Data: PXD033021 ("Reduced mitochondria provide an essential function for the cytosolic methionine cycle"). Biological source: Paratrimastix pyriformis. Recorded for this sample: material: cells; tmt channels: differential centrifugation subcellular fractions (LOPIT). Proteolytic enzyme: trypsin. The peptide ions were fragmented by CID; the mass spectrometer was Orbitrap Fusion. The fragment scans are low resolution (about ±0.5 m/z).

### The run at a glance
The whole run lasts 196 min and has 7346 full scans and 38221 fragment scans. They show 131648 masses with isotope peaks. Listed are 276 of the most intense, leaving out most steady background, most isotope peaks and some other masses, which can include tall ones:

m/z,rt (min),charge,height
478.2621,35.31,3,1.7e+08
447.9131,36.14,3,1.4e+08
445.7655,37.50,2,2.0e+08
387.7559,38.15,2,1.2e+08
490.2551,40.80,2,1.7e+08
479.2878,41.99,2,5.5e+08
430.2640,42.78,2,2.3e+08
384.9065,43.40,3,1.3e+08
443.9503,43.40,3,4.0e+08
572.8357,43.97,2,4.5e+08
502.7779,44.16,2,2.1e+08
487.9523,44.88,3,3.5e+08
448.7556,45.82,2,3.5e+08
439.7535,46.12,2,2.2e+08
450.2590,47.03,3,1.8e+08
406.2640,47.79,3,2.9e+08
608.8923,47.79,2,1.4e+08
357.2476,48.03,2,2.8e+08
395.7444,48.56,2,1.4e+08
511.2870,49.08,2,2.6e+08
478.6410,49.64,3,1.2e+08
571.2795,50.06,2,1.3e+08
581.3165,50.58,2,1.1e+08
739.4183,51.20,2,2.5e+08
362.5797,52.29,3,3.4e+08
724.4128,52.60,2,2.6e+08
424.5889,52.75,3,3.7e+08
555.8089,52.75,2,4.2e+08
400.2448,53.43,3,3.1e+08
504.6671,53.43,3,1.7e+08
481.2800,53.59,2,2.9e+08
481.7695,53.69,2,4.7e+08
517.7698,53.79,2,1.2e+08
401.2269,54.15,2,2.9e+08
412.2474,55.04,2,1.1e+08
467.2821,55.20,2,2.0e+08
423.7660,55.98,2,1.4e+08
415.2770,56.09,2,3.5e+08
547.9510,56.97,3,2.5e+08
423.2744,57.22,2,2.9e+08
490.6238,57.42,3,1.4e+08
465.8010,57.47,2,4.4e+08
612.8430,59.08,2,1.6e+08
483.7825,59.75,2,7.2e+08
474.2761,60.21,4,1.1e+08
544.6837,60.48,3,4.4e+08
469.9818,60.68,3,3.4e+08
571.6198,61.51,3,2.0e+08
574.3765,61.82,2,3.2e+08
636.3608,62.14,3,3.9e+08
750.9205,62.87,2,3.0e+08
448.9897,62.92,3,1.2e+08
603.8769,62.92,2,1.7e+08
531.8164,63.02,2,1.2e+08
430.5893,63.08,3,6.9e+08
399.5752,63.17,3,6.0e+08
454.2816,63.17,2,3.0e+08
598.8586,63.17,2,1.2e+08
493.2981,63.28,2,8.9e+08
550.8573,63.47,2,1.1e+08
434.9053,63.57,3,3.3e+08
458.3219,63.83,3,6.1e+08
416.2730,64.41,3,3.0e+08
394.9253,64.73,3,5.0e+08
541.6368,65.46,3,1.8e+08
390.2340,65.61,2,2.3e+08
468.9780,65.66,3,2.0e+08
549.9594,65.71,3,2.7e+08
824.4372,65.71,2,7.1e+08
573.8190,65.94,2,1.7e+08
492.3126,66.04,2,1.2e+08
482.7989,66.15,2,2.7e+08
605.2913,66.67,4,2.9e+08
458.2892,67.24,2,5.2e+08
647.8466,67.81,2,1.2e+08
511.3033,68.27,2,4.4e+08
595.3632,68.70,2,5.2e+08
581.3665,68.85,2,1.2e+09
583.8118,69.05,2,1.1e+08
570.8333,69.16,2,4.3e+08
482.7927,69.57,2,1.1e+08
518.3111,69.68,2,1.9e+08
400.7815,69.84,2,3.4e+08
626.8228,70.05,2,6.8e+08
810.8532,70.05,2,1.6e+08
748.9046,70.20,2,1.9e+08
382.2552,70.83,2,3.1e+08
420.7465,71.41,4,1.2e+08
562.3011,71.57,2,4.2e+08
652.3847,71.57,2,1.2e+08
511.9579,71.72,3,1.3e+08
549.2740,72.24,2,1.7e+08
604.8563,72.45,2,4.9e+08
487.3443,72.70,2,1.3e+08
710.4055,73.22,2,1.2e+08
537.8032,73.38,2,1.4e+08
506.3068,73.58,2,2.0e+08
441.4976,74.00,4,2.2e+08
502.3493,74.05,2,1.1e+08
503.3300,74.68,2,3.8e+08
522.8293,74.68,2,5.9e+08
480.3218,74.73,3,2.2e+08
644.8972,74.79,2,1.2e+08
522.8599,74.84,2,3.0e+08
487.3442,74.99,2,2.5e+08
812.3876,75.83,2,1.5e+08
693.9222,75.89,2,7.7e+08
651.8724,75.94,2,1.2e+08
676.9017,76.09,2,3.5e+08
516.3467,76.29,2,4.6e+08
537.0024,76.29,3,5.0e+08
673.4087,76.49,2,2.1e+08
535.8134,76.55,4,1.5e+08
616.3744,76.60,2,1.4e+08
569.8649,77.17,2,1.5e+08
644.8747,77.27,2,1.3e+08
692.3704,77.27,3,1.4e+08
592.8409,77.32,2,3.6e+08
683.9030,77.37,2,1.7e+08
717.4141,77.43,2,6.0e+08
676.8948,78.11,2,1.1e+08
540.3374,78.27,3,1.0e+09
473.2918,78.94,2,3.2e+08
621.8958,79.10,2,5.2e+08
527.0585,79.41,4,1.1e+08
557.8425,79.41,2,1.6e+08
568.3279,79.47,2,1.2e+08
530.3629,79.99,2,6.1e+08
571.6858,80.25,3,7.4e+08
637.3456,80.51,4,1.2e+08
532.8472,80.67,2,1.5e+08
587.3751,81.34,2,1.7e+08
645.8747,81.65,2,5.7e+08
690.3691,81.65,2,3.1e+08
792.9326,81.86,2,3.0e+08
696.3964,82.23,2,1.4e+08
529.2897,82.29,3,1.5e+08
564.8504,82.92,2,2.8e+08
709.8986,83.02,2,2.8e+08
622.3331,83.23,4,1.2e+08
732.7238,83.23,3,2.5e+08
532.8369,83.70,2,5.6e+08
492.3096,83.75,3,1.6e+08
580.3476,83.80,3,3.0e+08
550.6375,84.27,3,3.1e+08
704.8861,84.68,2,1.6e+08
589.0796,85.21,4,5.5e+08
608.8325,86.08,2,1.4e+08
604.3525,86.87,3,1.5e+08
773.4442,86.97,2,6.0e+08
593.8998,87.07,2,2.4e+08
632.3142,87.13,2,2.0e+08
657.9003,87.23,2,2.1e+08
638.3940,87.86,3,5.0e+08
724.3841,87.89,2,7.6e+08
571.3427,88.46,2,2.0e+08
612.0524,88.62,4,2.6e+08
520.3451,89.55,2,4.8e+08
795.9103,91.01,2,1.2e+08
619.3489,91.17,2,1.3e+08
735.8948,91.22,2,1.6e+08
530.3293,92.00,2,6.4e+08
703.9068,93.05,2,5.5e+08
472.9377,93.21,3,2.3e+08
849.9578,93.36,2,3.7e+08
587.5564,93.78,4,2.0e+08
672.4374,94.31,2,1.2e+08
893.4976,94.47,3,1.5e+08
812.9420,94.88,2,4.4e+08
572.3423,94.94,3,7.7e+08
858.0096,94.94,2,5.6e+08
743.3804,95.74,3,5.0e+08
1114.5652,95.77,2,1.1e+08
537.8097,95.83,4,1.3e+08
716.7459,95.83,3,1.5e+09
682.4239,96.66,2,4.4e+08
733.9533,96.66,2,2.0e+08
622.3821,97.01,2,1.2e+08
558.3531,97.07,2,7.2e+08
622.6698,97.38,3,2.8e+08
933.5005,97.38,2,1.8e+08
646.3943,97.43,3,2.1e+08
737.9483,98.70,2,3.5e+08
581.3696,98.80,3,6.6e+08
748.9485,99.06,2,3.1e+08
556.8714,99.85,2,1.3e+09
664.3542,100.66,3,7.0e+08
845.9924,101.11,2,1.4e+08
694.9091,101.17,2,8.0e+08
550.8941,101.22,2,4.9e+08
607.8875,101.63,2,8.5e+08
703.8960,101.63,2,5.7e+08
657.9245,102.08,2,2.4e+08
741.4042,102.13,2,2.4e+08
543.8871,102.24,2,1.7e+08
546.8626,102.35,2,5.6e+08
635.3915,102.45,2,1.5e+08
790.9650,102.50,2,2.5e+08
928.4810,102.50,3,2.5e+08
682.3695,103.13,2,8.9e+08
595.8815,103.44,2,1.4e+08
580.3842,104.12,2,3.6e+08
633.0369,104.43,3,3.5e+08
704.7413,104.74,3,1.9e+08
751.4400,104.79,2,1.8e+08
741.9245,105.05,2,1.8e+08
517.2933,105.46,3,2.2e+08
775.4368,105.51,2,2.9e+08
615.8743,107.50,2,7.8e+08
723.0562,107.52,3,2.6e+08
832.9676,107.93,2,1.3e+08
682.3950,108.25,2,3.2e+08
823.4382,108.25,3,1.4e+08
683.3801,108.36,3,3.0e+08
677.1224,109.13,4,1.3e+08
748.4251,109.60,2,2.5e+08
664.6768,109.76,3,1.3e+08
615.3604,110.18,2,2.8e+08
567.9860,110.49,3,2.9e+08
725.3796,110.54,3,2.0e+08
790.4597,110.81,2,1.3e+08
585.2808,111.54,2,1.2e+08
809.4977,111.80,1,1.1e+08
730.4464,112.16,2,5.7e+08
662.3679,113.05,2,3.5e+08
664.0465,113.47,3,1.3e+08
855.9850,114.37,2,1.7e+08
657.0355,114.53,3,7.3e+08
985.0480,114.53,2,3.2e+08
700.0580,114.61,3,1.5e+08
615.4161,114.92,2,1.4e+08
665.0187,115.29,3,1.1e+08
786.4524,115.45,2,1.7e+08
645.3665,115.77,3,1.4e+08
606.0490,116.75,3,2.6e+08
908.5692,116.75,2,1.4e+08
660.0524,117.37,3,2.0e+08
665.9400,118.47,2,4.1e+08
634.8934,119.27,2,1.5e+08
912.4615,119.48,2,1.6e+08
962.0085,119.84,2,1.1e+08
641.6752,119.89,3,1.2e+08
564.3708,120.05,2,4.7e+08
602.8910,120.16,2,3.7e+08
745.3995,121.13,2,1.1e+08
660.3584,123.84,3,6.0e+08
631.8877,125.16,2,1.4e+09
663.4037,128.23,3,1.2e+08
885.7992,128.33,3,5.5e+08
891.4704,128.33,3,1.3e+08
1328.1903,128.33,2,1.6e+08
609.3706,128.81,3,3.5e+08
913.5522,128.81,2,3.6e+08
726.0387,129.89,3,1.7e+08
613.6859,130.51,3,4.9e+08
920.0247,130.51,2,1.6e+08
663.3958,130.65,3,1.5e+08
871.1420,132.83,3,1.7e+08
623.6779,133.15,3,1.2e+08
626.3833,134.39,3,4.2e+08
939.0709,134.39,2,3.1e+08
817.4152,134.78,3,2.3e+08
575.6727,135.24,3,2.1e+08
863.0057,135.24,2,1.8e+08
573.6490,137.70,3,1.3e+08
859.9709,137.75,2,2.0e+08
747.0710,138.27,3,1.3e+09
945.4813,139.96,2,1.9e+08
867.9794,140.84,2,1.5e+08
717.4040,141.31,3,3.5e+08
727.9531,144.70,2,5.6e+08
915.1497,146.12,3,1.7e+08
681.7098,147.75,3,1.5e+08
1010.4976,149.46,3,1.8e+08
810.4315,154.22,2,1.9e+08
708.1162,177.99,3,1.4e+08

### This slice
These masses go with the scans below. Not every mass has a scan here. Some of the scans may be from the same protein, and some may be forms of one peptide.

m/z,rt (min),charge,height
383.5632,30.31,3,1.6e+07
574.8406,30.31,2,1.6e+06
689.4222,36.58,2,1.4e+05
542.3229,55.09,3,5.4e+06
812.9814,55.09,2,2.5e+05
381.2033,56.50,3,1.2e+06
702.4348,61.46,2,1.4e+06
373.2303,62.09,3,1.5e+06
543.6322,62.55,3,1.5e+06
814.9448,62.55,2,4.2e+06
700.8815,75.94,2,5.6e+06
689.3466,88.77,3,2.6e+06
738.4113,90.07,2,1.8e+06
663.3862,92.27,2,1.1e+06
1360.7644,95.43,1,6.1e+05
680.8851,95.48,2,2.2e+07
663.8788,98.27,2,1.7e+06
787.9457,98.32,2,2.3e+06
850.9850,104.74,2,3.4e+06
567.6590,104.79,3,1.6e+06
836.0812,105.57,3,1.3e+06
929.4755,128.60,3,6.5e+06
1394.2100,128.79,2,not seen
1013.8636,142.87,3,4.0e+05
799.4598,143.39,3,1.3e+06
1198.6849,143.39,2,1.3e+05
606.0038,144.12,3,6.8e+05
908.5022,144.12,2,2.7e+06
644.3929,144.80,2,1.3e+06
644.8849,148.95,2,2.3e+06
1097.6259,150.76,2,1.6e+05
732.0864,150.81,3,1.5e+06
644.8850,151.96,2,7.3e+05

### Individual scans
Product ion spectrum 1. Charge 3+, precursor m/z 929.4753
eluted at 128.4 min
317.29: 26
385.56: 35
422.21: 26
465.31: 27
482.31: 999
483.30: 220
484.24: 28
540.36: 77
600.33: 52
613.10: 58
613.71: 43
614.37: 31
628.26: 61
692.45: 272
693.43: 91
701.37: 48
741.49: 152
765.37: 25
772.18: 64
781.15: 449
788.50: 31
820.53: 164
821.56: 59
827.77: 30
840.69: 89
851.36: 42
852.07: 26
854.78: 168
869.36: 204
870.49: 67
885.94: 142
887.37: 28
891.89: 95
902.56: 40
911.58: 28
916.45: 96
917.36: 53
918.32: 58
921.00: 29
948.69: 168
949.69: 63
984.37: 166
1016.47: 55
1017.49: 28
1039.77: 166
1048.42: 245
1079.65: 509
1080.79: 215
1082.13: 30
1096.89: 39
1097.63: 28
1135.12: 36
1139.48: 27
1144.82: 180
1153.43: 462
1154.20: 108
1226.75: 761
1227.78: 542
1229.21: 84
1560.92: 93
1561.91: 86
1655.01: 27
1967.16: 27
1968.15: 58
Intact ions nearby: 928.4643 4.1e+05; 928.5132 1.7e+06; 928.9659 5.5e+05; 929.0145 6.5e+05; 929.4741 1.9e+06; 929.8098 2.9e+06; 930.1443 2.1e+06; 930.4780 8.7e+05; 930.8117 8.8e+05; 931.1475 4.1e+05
Peak identities: 482.31: y4+; 692.45: y6+; 820.53: y7+; 891.89: y8+; 1560.92: y15+; 781.15: y15++; 854.78: y16++; 317.29: b1+; 600.33: b3+; 701.37: b4+; 788.50: b5+; 916.45: b6+; 1079.65: b7+; 1226.75: b8+; 827.77: b12++; 1967.16: b16+; 984.37: b16++; 1048.42: b17++; 1096.89: b18++; 1153.43: b19++; 465.31: y4-NH3+; 772.18: y15-H2O++; 948.69: y9+ or b15++; 483.30: y4+ 13C; 693.43: y6+ 13C; 821.56: y7+ 13C; 917.36: b6+ 13C; 1080.79: b7+ 13C; 1227.78: b8+ 13C; 1561.91: y15+ 13C
Leading candidate: [TMT6plex]-SPWTSQYFPTNDGQGAQPIPPLR
Confidence: confident
Next best: none in contention
Source protein: F-actin-capping protein subunit beta (PAPYR_4330, A0ABQ8UK54)

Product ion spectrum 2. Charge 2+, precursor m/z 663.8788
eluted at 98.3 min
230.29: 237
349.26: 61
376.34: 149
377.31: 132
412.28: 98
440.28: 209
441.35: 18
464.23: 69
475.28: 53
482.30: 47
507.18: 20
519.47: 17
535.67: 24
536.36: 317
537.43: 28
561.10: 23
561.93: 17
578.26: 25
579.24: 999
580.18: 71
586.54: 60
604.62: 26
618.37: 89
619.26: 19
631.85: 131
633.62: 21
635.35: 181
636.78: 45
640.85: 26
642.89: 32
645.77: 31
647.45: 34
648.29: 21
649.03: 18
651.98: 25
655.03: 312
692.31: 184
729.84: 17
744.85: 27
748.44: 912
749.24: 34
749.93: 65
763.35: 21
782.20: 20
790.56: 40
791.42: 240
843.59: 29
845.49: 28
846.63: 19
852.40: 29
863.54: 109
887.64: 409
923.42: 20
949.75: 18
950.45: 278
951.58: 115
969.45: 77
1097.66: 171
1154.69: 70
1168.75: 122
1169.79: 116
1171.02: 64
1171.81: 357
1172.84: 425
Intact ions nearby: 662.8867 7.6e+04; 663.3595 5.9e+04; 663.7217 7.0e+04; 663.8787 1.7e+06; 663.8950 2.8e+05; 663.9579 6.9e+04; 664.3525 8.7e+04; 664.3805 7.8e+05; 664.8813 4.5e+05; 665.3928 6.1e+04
Peak identities: 376.34: y1+; 536.36: y2+; 635.35: y3+; 748.44: y4+; 863.54: y5+; 950.45: y6+; 464.23: b2+; 579.24: b3+; 692.31: b4+; 791.42: b5+; 618.37: y3-NH3+; 845.49: y5-H2O+; 349.26: a1+; 655.03: parent-H2O++; 537.43: y2+ 13C; 580.18: b3+ 13C; 619.26: y3-NH3+ 13C; 749.24: y4+ 13C; 846.63: y5-H2O+ 13C; 951.58: y6+ 13C
Leading candidate: [TMT6plex]-FSN[Deamidated]LVC[Carbamidomethyl]K[TMT6plex]
Confidence: confident
Next best: none in contention
Source protein: 40S ribosomal protein S18 (PAPYR_10026, A0ABQ8U6V7)

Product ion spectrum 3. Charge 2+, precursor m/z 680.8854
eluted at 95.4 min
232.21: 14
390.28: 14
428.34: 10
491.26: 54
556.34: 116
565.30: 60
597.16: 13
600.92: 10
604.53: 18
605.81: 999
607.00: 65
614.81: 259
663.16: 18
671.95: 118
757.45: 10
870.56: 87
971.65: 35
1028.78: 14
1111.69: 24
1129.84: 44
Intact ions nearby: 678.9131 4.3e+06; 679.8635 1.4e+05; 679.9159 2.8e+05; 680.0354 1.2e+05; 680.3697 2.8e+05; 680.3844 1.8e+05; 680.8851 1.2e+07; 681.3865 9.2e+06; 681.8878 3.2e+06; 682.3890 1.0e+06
Peak identities: 232.21: y2+; 390.28: y4+; 491.26: y5+; 428.34: b2+; 757.45: b5+; 870.56: b6+; 971.65: b7+; 1129.84: b9+; 1111.69: b9-H2O+; 671.95: parent-H2O++
Leading candidate: [TMT6plex]-VVNTNITGTVN
Confidence: confident
Next best: none in contention
Source protein: 40S ribosomal protein S18 (PAPYR_10026, A0ABQ8U6V7)

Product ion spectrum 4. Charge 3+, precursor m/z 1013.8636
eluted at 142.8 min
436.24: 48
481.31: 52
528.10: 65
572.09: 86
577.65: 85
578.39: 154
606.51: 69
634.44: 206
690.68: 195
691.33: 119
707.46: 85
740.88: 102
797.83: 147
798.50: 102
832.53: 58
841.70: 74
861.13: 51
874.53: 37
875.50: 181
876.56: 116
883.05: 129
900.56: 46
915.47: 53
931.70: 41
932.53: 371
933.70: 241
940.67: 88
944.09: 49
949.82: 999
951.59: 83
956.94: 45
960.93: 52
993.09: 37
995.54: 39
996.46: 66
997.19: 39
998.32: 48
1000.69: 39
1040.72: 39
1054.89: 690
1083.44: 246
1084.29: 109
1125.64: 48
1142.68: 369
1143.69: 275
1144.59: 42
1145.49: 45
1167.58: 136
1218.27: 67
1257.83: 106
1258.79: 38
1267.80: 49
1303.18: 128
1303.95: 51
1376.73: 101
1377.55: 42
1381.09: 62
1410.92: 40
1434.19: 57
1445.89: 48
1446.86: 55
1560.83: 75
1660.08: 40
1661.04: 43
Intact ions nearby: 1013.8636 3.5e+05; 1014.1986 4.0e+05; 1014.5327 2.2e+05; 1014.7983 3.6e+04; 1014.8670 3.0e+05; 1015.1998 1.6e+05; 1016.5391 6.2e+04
Peak identities: 436.24: y3+; 606.51: y5+; 707.46: y6+; 875.50: y8+; 932.53: y9+; 1142.68: y11+; 572.09: y11++; 1257.83: y12+; 1445.89: y14+; 1560.83: y15+; 993.09: y19++; 481.31: b2+; 578.39: b3+; 577.65: b8++; 1267.80: b9+; 634.44: b9++; 691.33: b10++; 740.88: b11++; 797.83: b12++; 841.70: b13++; 949.82: b15++; 998.32: b16++; 1054.89: b17++; 1083.44: b18++; 1167.58: b20++; 915.47: y9-NH3+; 1125.64: y11-NH3+; 832.53: b13-H2O++; 883.05: b14-H2O++; 940.67: b15-H2O++ or b6+; 876.56: y8+ 13C; 933.70: y9+ 13C; 1143.69: y11+ 13C; 1258.79: y12+ 13C
Leading candidate: [TMT6plex]-NHPNTFDVIIVDSTDPIGPATGLFNR
Confidence: confident
Next best: none in contention
Source protein: Spermidine synthase (PAPYR_4153, A0ABQ8UKM0)

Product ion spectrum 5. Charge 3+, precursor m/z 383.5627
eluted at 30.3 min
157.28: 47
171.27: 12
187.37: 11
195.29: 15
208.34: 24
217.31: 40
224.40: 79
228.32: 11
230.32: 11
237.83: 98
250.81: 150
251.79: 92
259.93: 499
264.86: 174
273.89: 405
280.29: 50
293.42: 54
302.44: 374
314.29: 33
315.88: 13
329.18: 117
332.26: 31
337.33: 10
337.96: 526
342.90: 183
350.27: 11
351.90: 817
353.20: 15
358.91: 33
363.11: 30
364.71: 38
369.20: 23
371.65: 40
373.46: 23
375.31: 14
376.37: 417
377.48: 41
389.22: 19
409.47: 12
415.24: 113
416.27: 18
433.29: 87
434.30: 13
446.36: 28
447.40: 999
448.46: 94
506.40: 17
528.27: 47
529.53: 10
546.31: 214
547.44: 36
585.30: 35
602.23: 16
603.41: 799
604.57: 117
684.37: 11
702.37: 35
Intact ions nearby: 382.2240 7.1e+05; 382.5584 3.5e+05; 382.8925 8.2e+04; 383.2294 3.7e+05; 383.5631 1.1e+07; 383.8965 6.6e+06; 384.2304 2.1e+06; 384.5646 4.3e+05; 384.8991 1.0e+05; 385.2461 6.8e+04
Peak identities: 376.37: y1+; 447.40: y2+; 224.40: y2++; 358.91: y5++; 337.96: y8+++; 332.26: b3+; 433.29: b4+; 217.31: b4++; 546.31: b5+; 273.89: b5++; 702.37: b7+; 351.90: b7++; 314.29: b3-H2O+; 415.24: b4-H2O+; 264.86: b5-H2O++; 342.90: b7-H2O++; 302.44: y4++ or b6++; 603.41: b6+ or y4+; 377.48: y1+ 13C; 416.27: b4-H2O+ 13C; 434.30: b4+ 13C; 448.46: y2+ 13C; 547.44: b5+ 13C
Leading candidate: HGHTIGVAK[TMT6plex]
Confidence: confident
Next best: none in contention
Source protein: 40S ribosomal protein S18 (PAPYR_10026, A0ABQ8U6V7)

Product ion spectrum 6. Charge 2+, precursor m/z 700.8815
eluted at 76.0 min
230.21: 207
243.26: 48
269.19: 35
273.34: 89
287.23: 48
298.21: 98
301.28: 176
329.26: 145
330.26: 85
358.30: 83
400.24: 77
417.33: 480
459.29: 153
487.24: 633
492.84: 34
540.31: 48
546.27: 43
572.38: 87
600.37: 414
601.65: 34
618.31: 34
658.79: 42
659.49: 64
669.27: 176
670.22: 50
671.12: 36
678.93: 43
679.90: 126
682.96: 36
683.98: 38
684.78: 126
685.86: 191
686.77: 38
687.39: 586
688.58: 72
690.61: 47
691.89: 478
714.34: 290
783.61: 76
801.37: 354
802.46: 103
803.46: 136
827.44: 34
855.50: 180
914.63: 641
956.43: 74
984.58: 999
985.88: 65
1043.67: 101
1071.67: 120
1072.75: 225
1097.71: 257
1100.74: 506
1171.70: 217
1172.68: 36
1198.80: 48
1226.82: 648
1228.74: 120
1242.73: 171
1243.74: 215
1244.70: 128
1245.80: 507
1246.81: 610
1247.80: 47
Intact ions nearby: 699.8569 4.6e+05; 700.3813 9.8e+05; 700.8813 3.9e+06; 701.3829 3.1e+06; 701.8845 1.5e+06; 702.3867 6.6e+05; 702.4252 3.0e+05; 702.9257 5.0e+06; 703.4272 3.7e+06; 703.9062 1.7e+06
Peak identities: 417.33: y3+; 546.27: y4+; 714.34: y6+; 801.37: y7+; 914.63: y8+; 1043.67: y9+; 1100.74: y10+; 301.28: b1+; 358.30: b2+; 487.24: b3+; 600.37: b4+; 687.39: b5+; 855.50: b7+; 984.58: b8+; 1097.71: b9+; 1226.82: b10+; 287.23: y2-NH3+; 400.24: y3-NH3+; 783.61: y7-H2O+; 273.34: a1+; 459.29: a3+; 572.38: a4+; 659.49: a5+; 1198.80: a10+; 691.89: parent-H2O++; 688.58: b5+ 13C; 802.46: y7+ 13C
Leading candidate: [TMT6plex]-AGELSPAEIER
Confidence: confident
Next best: none in contention
Source protein: 40S ribosomal protein S18 (PAPYR_10026, A0ABQ8U6V7)

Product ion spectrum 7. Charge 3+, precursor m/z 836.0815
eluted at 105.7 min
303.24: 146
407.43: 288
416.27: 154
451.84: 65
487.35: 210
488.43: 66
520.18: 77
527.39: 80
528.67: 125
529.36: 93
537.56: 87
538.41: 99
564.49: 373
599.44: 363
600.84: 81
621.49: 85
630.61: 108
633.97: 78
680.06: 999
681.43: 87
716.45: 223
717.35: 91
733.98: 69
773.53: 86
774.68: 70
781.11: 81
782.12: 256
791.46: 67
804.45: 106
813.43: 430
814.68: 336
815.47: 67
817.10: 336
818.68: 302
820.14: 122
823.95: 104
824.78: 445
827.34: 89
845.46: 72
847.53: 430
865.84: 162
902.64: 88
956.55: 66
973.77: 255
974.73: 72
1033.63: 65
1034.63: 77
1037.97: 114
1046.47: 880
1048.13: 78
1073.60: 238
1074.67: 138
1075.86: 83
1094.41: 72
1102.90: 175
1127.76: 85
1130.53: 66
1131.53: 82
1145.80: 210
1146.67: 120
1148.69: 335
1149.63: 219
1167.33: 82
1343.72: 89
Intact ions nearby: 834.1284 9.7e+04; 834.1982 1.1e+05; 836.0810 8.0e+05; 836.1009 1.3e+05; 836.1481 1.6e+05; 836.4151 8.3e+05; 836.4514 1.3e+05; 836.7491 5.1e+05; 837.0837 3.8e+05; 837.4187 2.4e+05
Peak identities: 303.24: y2+; 416.27: y3+; 487.35: y4+; 716.45: y6+; 1033.63: y9+; 1148.69: y10+; 681.43: y12++; 527.39: b3+; 773.53: b5+; 902.64: b6+; 451.84: b6++; 973.77: b7+; 1145.80: b9+; 630.61: b10++; 680.06: b11++; 781.11: b13++; 845.46: b14++; 1046.47: b18++; 1102.90: b19++; 1130.53: y10-H2O+; 1131.53: y10-NH3+; 1127.76: b9-H2O+; 621.49: b10-H2O++; 488.43: y4+ 13C; 717.35: y6+ 13C; 974.73: b7+ 13C; 1146.67: b9+ 13C; 1149.63: y10+ 13C
Leading candidate: [TMT6plex]-VVVMDEATANVDSETDNAIQR
Confidence: leaning
Next best: [TMT6plex]-VVVMDEATANVDTDTDNAIQR (doubtful)
Source protein: Multidrug resistance-associated protein (PAPYR_10096, A0ABQ8UDV7), if the peptide is right

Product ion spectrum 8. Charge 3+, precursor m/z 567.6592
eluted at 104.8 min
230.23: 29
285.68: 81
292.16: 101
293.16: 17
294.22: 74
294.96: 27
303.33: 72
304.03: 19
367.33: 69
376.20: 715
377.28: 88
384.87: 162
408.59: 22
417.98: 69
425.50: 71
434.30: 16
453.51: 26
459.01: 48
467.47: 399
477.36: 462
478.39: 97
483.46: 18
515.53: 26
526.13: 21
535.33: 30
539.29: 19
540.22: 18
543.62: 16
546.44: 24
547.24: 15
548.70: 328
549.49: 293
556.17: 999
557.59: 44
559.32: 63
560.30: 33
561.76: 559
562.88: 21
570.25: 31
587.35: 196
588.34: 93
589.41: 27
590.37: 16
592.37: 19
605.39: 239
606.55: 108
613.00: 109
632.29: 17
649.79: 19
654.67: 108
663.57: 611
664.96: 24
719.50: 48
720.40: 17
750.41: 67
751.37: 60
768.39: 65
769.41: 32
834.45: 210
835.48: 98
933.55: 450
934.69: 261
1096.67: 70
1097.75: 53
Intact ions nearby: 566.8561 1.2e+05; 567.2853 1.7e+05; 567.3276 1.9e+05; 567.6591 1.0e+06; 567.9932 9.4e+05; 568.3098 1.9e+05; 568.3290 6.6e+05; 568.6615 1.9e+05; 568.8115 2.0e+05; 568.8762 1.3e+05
Peak identities: 376.20: y1+; 477.36: y2+; 605.39: y3+; 303.33: y3++; 768.39: y4+; 384.87: y4++; 719.50: b4+; 834.45: b5+; 417.98: b5++; 933.55: b6+; 467.47: b6++; 1096.67: b7+; 613.00: b8++; 663.57: b9++; 587.35: y3-H2O+; 750.41: y4-H2O+; 548.70: b7++ or y7++; 654.67: b9-H2O++ or y9-NH3++; 561.76: parent-H2O+++; 478.39: y2+ 13C; 606.55: y3+ 13C; 720.40: b4+ 13C; 769.41: y4+ 13C; 835.48: b5+ 13C; 934.69: b6+ 13C; 1097.75: b7+ 13C
Leading candidate: [TMT6plex]-FQTLDVYQTK[TMT6plex]
Confidence: confident
Next best: none in contention
Source protein: Spermidine synthase (PAPYR_4153, A0ABQ8UKM0)

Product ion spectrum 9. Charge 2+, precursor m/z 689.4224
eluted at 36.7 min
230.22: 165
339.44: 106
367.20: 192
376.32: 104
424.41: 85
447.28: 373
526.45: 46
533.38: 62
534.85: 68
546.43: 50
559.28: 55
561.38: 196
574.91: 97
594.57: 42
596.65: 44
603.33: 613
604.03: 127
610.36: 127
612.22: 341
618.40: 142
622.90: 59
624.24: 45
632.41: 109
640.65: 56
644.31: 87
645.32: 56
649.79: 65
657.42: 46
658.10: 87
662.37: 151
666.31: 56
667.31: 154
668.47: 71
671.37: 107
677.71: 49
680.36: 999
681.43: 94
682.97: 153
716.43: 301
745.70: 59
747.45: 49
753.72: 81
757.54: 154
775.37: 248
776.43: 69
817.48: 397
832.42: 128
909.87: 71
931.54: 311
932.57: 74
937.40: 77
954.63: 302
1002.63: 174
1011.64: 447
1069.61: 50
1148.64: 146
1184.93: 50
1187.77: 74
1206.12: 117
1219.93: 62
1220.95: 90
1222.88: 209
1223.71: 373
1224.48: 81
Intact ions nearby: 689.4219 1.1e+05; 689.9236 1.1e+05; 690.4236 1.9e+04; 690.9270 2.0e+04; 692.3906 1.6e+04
Compared with scan 5, the neutral mass is about 229.16 Da heavier. Recurring here: that scan's y1+ and y2+. Moved by the same mass: that scan's b3+ to 561.38, b4+ to 662.37, b5+ to 775.37, b7+ to 931.54.
Peak identities: 376.32: y1+; 447.28: y2+; 546.43: y3+; 603.33: y4+; 716.43: y5+; 817.48: y6+; 954.63: y7+; 1011.64: y8+; 367.20: b1+; 424.41: b2+; 561.38: b3+; 662.37: b4+; 775.37: b5+; 832.42: b6+; 931.54: b7+; 1002.63: b8+; 644.31: b4-H2O+; 533.38: a3+; 747.45: a5+; 680.36: parent-H2O++; 776.43: b5+ 13C; 932.57: b7+ 13C
Leading candidate: [TMT6plex]-HGHTIGVAK[TMT6plex]
Confidence: confident
Next best: none in contention
Source protein: 40S ribosomal protein S18 (PAPYR_10026, A0ABQ8U6V7)

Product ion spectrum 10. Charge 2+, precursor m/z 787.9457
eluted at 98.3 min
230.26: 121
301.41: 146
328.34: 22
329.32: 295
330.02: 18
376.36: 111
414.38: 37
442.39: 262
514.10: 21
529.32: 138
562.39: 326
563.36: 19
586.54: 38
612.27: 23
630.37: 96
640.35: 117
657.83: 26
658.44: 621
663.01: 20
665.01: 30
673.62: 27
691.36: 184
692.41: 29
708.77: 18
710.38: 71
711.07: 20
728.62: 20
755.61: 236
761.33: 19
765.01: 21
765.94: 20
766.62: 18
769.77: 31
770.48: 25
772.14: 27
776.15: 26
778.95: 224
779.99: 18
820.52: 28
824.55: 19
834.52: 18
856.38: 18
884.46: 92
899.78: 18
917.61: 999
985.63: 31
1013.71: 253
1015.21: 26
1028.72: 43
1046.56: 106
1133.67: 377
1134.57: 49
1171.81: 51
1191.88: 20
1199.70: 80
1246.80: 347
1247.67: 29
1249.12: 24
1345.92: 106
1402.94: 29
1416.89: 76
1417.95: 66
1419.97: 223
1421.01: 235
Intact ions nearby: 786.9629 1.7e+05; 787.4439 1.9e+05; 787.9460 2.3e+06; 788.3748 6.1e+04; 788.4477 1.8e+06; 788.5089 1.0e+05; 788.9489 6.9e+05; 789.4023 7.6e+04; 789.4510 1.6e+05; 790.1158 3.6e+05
Peak identities: 376.36: y1+; 562.39: y2+; 691.36: y3+; 820.52: y4+; 917.61: y5+; 1046.56: y6+; 1133.67: y7+; 1246.80: y8+; 329.32: b1+; 442.39: b2+; 529.32: b3+; 658.44: b4+; 755.61: b5+; 884.46: b6+; 1013.71: b7+; 1199.70: b8+; 1028.72: y6-H2O+; 640.35: b4-H2O+; 301.41: a1+; 414.38: a2+; 985.63: a7+; 778.95: parent-H2O++; 563.36: y2+ 13C; 692.41: y3+ 13C; 1134.57: y7+ 13C; 1247.67: y8+ 13C
Leading candidate: [TMT6plex]-VISEPEEWK[TMT6plex]
Confidence: confident
Next best: none in contention
Source protein: 40S ribosomal protein S18 (PAPYR_10026, A0ABQ8U6V7)

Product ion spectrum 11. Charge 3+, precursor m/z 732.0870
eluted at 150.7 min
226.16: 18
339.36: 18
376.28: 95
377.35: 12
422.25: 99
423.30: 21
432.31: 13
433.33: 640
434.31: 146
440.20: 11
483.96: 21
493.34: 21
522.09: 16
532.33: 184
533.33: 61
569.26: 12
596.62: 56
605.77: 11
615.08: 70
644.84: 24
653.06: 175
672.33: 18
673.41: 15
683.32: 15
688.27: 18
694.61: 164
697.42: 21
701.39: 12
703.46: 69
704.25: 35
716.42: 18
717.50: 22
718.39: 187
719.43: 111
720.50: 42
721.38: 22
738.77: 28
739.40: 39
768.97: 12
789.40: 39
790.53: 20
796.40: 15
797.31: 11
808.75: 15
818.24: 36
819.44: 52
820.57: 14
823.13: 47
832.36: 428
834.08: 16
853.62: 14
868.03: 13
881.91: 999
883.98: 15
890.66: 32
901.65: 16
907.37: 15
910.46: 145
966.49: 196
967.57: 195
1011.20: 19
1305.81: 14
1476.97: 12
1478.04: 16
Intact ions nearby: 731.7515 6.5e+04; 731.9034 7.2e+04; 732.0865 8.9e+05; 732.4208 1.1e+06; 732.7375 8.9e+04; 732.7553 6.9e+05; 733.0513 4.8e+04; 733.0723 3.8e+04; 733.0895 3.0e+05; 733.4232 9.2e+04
Peak identities: 376.28: y1+; 433.33: y2+; 532.33: y3+; 718.39: y4+; 789.40: y5+; 615.08: y9++; 819.44: b5+; 966.49: b6+; 653.06: b9++; 703.46: b10++; 739.40: b11++; 832.36: b12++; 881.91: b13++; 910.46: b14++; 493.34: y7-H2O++; 694.61: b10-H2O++; 823.13: b12-H2O++; 377.35: y1+ 13C; 434.31: y2+ 13C; 533.33: y3+ 13C; 719.43: y4+ 13C; 790.53: y5+ 13C; 820.57: b5+ 13C
Leading candidate: [TMT6plex]-VSQQFFPQLTAWVGK[TMT6plex]
Confidence: confident
Next best: none in contention
Source protein: Spermidine synthase (PAPYR_4153, A0ABQ8UKM0)

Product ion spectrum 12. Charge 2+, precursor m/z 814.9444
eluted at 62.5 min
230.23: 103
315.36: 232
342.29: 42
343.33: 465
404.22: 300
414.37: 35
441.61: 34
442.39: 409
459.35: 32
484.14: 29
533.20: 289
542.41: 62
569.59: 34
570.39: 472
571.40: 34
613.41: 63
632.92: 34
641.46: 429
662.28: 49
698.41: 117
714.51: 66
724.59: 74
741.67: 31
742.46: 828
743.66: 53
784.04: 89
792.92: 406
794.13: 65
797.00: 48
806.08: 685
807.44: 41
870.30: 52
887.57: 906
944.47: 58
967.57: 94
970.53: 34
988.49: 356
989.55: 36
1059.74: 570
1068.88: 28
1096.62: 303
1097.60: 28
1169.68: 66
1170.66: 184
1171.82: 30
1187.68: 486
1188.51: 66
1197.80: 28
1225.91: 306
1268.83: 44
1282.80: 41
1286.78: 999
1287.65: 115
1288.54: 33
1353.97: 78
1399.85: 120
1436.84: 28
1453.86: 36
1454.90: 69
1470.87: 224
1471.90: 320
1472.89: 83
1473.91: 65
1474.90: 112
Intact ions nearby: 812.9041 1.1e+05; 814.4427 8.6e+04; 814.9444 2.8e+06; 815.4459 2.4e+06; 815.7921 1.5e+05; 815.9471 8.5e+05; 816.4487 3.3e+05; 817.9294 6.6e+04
Peak identities: 404.22: y4+; 533.20: y5+; 662.28: y6+; 887.57: y8+; 988.49: y9+; 1059.74: y10+; 1187.68: y11+; 1286.78: y12+; 343.33: b1+; 442.39: b2+; 570.39: b3+; 641.46: b4+; 742.46: b5+; 967.57: b7+; 1096.62: b8+; 1225.91: b9+; 1282.80: b10+; 1353.97: b11+; 1454.90: b12+; 870.30: y8-NH3+; 970.53: y9-H2O+; 1169.68: y11-H2O+; 1170.66: y11-NH3+; 1268.83: y12-H2O+; 724.59: b5-H2O+; 1436.84: b12-H2O+; 315.36: a1+; 414.37: a2+; 542.41: a3+; 613.41: a4+; 714.51: a5+; 1197.80: a9+; 806.08: parent-H2O++; 571.40: b3+ 13C; 989.55: y9+ 13C; 1097.60: b8+ 13C; 1171.82: y11-NH3+ 13C; 1188.51: y11+ 13C; 1287.65: y12+ 13C
Leading candidate: [TMT6plex]-IVQATPQEEGATR
Confidence: confident
Next best: none in contention
Source protein: Multidrug resistance-associated protein (PAPYR_10096, A0ABQ8UDV7)

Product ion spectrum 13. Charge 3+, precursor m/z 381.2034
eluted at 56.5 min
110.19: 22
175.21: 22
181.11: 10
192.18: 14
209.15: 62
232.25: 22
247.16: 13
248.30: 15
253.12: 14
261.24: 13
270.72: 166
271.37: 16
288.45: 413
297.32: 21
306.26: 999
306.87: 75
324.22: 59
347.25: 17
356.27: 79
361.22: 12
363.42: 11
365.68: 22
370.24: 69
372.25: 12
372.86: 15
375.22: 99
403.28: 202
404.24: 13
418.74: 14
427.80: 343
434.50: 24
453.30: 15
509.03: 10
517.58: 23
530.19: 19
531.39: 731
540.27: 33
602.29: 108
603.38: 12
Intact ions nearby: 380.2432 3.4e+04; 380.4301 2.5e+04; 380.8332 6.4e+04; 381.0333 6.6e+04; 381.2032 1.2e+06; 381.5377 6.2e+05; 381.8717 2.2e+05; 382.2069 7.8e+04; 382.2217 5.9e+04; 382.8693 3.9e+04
Peak identities: 175.21: y1+; 288.45: y2+; 403.28: y3+; 540.27: y4+; 270.72: y4++; 306.26: y5++; 531.39: b2+; 602.29: b3+; 370.24: b4++; 427.80: b5++; 297.32: y5-H2O++; 375.22: parent-H2O+++; 110.19: imm. H; 404.24: y3+ 13C; 603.38: b3+ 13C
Leading candidate: [TMT6plex]-WDAHDIR
Confidence: confident
Next best: none in contention
Source protein: Sphingomyelin phosphodiesterase (PAPYR_5773, A0ABQ8UMJ5)

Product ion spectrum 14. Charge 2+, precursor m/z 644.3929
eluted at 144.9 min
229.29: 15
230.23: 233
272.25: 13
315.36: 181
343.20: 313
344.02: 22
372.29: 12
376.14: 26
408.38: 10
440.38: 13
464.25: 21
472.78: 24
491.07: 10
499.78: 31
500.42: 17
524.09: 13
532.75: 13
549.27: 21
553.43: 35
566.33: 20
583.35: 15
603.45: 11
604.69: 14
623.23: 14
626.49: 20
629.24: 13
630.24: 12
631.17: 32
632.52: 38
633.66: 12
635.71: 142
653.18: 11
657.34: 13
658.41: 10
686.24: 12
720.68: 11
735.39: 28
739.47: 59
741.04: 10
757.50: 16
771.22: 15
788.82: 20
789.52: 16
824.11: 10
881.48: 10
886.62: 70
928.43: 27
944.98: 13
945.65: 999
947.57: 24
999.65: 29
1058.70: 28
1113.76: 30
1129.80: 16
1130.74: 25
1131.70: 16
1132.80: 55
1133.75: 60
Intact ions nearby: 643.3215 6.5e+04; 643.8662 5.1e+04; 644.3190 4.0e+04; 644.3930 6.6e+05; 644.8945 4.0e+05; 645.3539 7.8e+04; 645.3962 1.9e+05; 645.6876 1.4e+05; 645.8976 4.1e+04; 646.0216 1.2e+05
Peak identities: 549.27: y4+; 735.39: y5+; 945.65: y7+; 343.20: b1+; 553.43: b3+; 739.47: b4+; 886.62: b5+; 999.65: b6+; 1113.76: b7+; 928.43: y7-NH3+; 315.36: a1+; 635.71: parent-H2O++
Leading candidate: [TMT6plex]-IPLWFLNR
Confidence: confident
Next best: none in contention
Source protein: 40S ribosomal protein S18 (PAPYR_10026, A0ABQ8U6V7)

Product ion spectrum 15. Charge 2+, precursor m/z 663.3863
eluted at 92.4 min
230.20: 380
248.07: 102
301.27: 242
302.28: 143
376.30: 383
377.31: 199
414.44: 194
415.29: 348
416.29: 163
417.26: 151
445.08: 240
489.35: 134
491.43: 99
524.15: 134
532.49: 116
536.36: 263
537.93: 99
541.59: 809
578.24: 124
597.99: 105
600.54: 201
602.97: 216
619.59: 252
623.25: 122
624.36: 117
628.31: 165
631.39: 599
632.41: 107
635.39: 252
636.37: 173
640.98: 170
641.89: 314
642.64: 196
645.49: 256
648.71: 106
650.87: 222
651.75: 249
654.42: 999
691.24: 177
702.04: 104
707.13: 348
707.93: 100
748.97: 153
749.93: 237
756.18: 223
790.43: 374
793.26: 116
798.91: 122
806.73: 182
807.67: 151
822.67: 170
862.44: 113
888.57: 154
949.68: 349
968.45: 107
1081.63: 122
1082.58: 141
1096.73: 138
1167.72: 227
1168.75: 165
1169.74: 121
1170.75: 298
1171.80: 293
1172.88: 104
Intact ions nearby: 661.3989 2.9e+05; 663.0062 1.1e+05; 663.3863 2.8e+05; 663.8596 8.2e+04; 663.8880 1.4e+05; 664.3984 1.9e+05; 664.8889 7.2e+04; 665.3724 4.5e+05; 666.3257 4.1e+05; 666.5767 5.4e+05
Against scan 2, the neutral mass is about 0.98 Da lighter. Shared peaks include that scan's y1+, y2+ and y3+.
Peak identities: 376.30: y1+; 536.36: y2+; 635.39: y3+; 862.44: y5+; 949.68: y6+; 578.24: b3+; 790.43: b5+; 654.42: parent-H2O++
Leading candidate: [TMT6plex]-FSNLVC[Carbamidomethyl]K[TMT6plex]
Confidence: fairly confident
Next best: none in contention
Source protein: 40S ribosomal protein S18 (PAPYR_10026, A0ABQ8U6V7)

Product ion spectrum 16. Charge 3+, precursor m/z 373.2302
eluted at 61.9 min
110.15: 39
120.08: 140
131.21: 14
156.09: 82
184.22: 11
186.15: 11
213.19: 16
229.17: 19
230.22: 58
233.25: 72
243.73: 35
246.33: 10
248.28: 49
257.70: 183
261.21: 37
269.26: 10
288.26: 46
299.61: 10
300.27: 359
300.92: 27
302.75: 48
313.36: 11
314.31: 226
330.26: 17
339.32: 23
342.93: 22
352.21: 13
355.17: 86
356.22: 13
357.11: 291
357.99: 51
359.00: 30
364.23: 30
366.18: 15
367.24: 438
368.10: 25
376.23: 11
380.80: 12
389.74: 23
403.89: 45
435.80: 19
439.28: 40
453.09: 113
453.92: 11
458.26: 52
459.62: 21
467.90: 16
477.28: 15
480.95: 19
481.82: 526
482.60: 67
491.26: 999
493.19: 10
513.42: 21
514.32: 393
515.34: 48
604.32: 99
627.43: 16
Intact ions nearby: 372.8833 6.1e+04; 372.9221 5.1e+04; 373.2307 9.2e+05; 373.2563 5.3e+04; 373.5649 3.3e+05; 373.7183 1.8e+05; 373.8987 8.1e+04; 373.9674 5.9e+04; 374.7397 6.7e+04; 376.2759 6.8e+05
Peak identities: no assignments
Leading candidate: unassigned

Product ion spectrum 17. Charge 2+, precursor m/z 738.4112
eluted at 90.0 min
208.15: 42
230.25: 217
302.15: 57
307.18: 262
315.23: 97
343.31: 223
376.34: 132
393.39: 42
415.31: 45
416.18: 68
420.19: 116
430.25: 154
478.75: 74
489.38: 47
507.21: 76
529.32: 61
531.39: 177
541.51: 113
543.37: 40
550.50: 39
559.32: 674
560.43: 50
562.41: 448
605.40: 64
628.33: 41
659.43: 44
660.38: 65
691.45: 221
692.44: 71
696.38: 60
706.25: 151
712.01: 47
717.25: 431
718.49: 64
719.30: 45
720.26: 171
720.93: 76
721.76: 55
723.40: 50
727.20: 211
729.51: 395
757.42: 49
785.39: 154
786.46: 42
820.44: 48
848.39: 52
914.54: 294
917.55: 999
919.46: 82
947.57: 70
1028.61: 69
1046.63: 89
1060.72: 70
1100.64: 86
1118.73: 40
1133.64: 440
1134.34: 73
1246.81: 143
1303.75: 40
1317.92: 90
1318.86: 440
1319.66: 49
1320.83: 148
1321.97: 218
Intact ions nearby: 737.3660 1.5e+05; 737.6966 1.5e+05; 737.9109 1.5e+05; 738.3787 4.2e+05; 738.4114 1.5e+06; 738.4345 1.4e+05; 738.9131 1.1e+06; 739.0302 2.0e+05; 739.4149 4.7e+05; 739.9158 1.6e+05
Compared with scan 10, this peptide measures about 99.07 Da lighter. The peaks in common include scan 10's y1+, y2+, y3+, y4+, y5+, y6+ and y7+. Shifted by that mass: scan 10's b2+ to 343.31 (b1+ here), b3+ to 430.25 (b2+ here), b4+ to 559.32 (b3+ here), b6+ to 785.39 (b5+ here), b7+ to 914.54 (b6+ here).
Peak identities: 376.34: y1+; 562.41: y2+; 691.45: y3+; 820.44: y4+; 917.55: y5+; 1046.63: y6+; 1133.64: y7+; 343.31: b1+; 430.25: b2+; 559.32: b3+; 785.39: b5+; 914.54: b6+; 1100.64: b7+; 1028.61: y6-H2O+; 541.51: b3-H2O+; 315.23: a1+; 531.39: a3+; 757.42: a5+; 729.51: parent-H2O++; 560.43: b3+ 13C; 692.44: y3+ 13C; 786.46: b5+ 13C
Leading candidate: [TMT6plex]-ISEPEEWK[TMT6plex]
Confidence: confident
Next best: none in contention
Source protein: 40S ribosomal protein S18 (PAPYR_10026, A0ABQ8U6V7)

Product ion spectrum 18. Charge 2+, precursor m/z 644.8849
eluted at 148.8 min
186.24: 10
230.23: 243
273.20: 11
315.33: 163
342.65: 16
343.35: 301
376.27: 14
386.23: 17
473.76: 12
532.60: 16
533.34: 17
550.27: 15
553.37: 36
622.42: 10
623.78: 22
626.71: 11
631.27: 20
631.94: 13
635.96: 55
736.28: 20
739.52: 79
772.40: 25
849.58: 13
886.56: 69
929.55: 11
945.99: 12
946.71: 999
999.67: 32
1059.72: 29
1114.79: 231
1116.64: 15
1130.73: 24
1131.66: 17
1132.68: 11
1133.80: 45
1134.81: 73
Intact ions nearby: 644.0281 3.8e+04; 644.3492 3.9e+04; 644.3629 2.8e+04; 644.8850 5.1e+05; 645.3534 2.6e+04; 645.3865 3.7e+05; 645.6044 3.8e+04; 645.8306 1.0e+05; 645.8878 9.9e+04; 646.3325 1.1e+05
Against scan 14, this peptide measures about 0.98 Da heavier. Shared peaks include that scan's b1+, b3+, b4+, b5+ and b6+.
Peak identities: 736.28: y5+; 946.71: y7+; 343.35: b1+; 553.37: b3+; 739.52: b4+; 886.56: b5+; 999.67: b6+; 1114.79: b7+; 315.33: a1+; 635.96: parent-H2O++
Leading candidate: [TMT6plex]-IPLWFLN[Deamidated]R
Confidence: confident
Next best: none in contention
Source protein: 40S ribosomal protein S18 (PAPYR_10026, A0ABQ8U6V7)

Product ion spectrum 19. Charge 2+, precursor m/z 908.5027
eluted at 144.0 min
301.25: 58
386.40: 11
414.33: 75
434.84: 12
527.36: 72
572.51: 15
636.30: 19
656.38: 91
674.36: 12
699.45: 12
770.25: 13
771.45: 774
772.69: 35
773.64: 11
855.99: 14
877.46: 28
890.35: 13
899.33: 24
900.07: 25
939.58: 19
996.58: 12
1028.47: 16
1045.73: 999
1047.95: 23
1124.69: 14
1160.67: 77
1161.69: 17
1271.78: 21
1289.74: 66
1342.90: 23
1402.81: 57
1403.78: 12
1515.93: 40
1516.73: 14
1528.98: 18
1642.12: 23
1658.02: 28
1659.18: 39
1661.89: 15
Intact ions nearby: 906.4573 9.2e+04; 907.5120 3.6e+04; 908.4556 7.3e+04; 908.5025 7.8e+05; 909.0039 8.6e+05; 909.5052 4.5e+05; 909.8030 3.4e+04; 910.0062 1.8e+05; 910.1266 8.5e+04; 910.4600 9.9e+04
Peak identities: 877.46: y7+; 1045.73: y9+; 1160.67: y10+; 1289.74: y11+; 1402.81: y12+; 1515.93: y13+; 301.25: b1+; 414.33: b2+; 656.38: b4+; 771.45: b5+; 939.58: b7+; 1124.69: b9+; 1342.90: b11+; 1528.98: b12+; 1642.12: b13+; 386.40: a2+; 1161.69: y10+ 13C; 1403.78: y12+ 13C
Leading candidate: [TMT6plex]-ALLEDPAGQFAWLR
Confidence: confident
Next best: none in contention
Source protein: Sphingomyelin phosphodiesterase (PAPYR_5773, A0ABQ8UMJ5)

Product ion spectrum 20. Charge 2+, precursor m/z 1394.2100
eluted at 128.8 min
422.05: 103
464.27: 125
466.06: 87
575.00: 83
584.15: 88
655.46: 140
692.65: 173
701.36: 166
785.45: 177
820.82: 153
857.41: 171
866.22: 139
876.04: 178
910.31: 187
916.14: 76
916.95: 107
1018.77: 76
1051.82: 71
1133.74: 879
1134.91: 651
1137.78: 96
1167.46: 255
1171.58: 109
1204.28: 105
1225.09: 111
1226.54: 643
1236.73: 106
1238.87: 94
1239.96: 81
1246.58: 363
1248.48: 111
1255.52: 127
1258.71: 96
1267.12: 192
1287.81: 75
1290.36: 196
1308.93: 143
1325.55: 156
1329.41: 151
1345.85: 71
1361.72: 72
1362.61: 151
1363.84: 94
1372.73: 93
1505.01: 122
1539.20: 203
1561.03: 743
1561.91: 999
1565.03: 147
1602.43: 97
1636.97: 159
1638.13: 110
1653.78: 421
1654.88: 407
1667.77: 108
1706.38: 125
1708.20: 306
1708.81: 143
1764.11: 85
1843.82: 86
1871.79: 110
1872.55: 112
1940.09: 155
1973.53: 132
Peak identities: 692.65: y6+; 820.82: y7+; 1133.74: y11+; 1362.61: y13+; 1561.03: y15+; 1708.20: y16+; 701.36: b4+; 1226.54: b8+; 1653.78: b12+; 1345.85: y13-NH3+; 1636.97: b12-NH3+; 1051.82: a7+; 1134.91: y11+ 13C; 1638.13: b12-NH3+ 13C; 1654.88: b12+ 13C
Leading candidate: [TMT6plex]-SPWTSQYFPTNDGQGAQPIPPLR selected as M+1
Confidence: fairly confident
Next best: none in contention
Source protein: F-actin-capping protein subunit beta (PAPYR_4330, A0ABQ8UK54)

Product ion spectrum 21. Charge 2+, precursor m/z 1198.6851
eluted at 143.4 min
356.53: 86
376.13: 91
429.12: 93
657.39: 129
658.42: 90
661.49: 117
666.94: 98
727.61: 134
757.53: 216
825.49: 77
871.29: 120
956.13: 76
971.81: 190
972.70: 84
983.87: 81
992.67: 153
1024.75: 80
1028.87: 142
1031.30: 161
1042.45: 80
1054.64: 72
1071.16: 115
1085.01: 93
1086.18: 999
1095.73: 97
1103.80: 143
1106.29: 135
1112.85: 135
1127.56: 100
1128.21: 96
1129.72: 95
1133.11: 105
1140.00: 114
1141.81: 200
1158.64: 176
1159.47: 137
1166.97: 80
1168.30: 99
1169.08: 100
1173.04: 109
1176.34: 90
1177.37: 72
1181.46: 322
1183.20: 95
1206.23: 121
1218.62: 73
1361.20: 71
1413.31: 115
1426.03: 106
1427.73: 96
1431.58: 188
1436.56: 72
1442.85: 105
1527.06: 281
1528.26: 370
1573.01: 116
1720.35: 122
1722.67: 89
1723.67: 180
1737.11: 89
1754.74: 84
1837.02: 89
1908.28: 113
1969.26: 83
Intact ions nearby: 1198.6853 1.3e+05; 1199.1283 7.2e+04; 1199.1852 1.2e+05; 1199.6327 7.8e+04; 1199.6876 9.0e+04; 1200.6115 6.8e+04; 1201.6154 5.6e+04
Relative to scan 3, this peptide measures about 1035.60 Da heavier. Recurring here: scan 3's b5+, b7+ and b9+. Moved by the same mass: that scan's y4+ to 1426.03 (y11+ here), y5+ to 1527.06 (y12+ here).
Peak identities: 661.49: y4+; 1054.64: y7+; 1426.03: y11+; 1527.06: y12+; 1969.26: y16+; 757.53: b5+; 971.81: b7+; 1028.87: b8+; 1129.72: b9+; 1573.01: b13+; 1737.11: y14-NH3+; 1112.85: b9-NH3+; 972.70: b7+ 13C
Leading candidate: [TMT6plex]-VVNTNITGTVNVMYALTK[TMT6plex]
Confidence: confident
Next best: none in contention
Source protein: 40S ribosomal protein S18 (PAPYR_10026, A0ABQ8U6V7)

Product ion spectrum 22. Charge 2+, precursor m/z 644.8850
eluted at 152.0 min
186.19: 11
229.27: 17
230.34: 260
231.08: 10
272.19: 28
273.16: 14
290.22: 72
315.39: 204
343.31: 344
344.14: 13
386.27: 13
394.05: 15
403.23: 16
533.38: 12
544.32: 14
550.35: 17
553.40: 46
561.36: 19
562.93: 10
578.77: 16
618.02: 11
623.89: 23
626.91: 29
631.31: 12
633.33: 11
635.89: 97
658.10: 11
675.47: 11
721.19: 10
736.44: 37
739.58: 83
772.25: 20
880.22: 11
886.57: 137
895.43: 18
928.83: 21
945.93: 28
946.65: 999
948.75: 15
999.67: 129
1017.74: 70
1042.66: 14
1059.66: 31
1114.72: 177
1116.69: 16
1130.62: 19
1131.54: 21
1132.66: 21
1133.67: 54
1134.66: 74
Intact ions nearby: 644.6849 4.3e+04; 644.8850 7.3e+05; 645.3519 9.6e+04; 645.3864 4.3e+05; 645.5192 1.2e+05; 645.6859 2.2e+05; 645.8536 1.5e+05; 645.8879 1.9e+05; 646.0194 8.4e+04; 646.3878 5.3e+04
Same precursor as scan 18, but 3 min later. The peaks in common include that scan's b1+, b3+, b4+, b5+, b6+, b7+, y5+ and y7+.
Peak identities: 290.22: y2+; 403.23: y3+; 736.44: y5+; 946.65: y7+; 343.31: b1+; 553.40: b3+; 739.58: b4+; 886.57: b5+; 999.67: b6+; 1114.72: b7+; 272.19: y2-H2O+; 315.39: a1+; 635.89: parent-H2O++
Leading candidate: [TMT6plex]-IPLWFLN[Deamidated]R
Confidence: confident
Next best: none in contention
Source protein: 40S ribosomal protein S18 (PAPYR_10026, A0ABQ8U6V7)

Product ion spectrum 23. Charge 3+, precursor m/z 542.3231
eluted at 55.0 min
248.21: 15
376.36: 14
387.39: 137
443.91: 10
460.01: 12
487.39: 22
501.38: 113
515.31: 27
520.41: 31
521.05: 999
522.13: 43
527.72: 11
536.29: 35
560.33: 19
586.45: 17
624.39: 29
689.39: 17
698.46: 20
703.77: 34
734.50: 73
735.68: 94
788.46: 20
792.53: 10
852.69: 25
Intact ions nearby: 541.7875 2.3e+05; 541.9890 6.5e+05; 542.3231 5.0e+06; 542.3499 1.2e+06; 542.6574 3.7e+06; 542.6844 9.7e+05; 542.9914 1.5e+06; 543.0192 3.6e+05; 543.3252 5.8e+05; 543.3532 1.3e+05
Peak identities: 624.39: y3+; 852.69: y5+; 387.39: b3++; 501.38: b5++
Leading candidate: [TMT6plex]-K[TMT6plex]ADIDM[Oxidation]TK[TMT6plex]
Confidence: confident
Next best: none in contention
Source protein: 40S ribosomal protein S18 (PAPYR_10026, A0ABQ8U6V7)

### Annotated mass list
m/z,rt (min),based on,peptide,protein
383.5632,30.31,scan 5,HGHTIGVAK[TMT6plex],40S ribosomal protein S18 (A0ABQ8U6V7)
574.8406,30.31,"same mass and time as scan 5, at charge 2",HGHTIGVAK[TMT6plex],40S ribosomal protein S18 (A0ABQ8U6V7)
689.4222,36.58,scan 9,[TMT6plex]-HGHTIGVAK[TMT6plex],40S ribosomal protein S18 (A0ABQ8U6V7)
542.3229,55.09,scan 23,[TMT6plex]-K[TMT6plex]ADIDM[Oxidation]TK[TMT6plex],40S ribosomal protein S18 (A0ABQ8U6V7)
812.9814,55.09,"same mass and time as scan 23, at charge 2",[TMT6plex]-K[TMT6plex]ADIDM[Oxidation]TK[TMT6plex],40S ribosomal protein S18 (A0ABQ8U6V7)
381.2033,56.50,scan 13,[TMT6plex]-WDAHDIR,Sphingomyelin phosphodiesterase (A0ABQ8UMJ5)
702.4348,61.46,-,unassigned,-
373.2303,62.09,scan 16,unassigned,-
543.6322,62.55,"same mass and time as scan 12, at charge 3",[TMT6plex]-IVQATPQEEGATR,Multidrug resistance-associated protein (A0ABQ8UDV7)
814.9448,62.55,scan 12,[TMT6plex]-IVQATPQEEGATR,Multidrug resistance-associated protein (A0ABQ8UDV7)
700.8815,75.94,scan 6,[TMT6plex]-AGELSPAEIER,40S ribosomal protein S18 (A0ABQ8U6V7)
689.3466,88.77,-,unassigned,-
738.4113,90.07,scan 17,[TMT6plex]-ISEPEEWK[TMT6plex],40S ribosomal protein S18 (A0ABQ8U6V7)
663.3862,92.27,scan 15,[TMT6plex]-FSNLVC[Carbamidomethyl]K[TMT6plex],40S ribosomal protein S18 (A0ABQ8U6V7)
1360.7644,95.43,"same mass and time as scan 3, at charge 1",[TMT6plex]-VVNTNITGTVN,40S ribosomal protein S18 (A0ABQ8U6V7)
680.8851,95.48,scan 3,[TMT6plex]-VVNTNITGTVN,40S ribosomal protein S18 (A0ABQ8U6V7)
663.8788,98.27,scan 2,[TMT6plex]-FSN[Deamidated]LVC[Carbamidomethyl]K[TMT6plex],40S ribosomal protein S18 (A0ABQ8U6V7)
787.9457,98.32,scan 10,[TMT6plex]-VISEPEEWK[TMT6plex],40S ribosomal protein S18 (A0ABQ8U6V7)
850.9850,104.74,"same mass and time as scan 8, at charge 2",[TMT6plex]-FQTLDVYQTK[TMT6plex],Spermidine synthase (A0ABQ8UKM0)
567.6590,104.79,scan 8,[TMT6plex]-FQTLDVYQTK[TMT6plex],Spermidine synthase (A0ABQ8UKM0)
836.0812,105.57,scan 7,[TMT6plex]-VVVMDEATANVDSETDNAIQR (uncertain),"Multidrug resistance-associated protein (A0ABQ8UDV7), if the peptide is right"
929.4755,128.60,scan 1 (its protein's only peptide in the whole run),[TMT6plex]-SPWTSQYFPTNDGQGAQPIPPLR,F-actin-capping protein subunit beta (A0ABQ8UK54) (rests on one peptide)
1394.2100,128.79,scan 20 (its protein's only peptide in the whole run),[TMT6plex]-SPWTSQYFPTNDGQGAQPIPPLR selected as M+1,F-actin-capping protein subunit beta (A0ABQ8UK54) (rests on one peptide)
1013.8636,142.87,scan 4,[TMT6plex]-NHPNTFDVIIVDSTDPIGPATGLFNR,Spermidine synthase (A0ABQ8UKM0)
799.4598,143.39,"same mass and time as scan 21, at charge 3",[TMT6plex]-VVNTNITGTVNVMYALTK[TMT6plex],40S ribosomal protein S18 (A0ABQ8U6V7)
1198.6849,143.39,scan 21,[TMT6plex]-VVNTNITGTVNVMYALTK[TMT6plex],40S ribosomal protein S18 (A0ABQ8U6V7)
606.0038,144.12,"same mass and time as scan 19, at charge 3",[TMT6plex]-ALLEDPAGQFAWLR,Sphingomyelin phosphodiesterase (A0ABQ8UMJ5)
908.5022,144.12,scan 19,[TMT6plex]-ALLEDPAGQFAWLR,Sphingomyelin phosphodiesterase (A0ABQ8UMJ5)
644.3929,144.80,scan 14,[TMT6plex]-IPLWFLNR,40S ribosomal protein S18 (A0ABQ8U6V7)
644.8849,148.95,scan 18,[TMT6plex]-IPLWFLN[Deamidated]R,40S ribosomal protein S18 (A0ABQ8U6V7)
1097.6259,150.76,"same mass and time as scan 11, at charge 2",[TMT6plex]-VSQQFFPQLTAWVGK[TMT6plex],Spermidine synthase (A0ABQ8UKM0)
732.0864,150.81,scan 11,[TMT6plex]-VSQQFFPQLTAWVGK[TMT6plex],Spermidine synthase (A0ABQ8UKM0)
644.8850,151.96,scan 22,[TMT6plex]-IPLWFLN[Deamidated]R,40S ribosomal protein S18 (A0ABQ8U6V7)

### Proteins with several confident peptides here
- Scans 2, 3, 5, 6, 9, 10, 14, 15, 17, 18, 21, 22 and 23: 9 peptides of 40S ribosomal protein S18 (PAPYR_10026, A0ABQ8U6V7). These scans cover residues 71-88, 96-110, 112-122, 126-142 and 198-206 of its 215 residues.
- Scans 4, 8 and 11: 3 peptides of Spermidine synthase (PAPYR_4153, A0ABQ8UKM0). These scans cover residues 47-56, 131-145 and 162-187 of its 319 residues.
- Scans 13 and 19: 2 peptides of Sphingomyelin phosphodiesterase (PAPYR_5773, A0ABQ8UMJ5). These scans cover residues 154-160 and 305-318 of its 577 residues.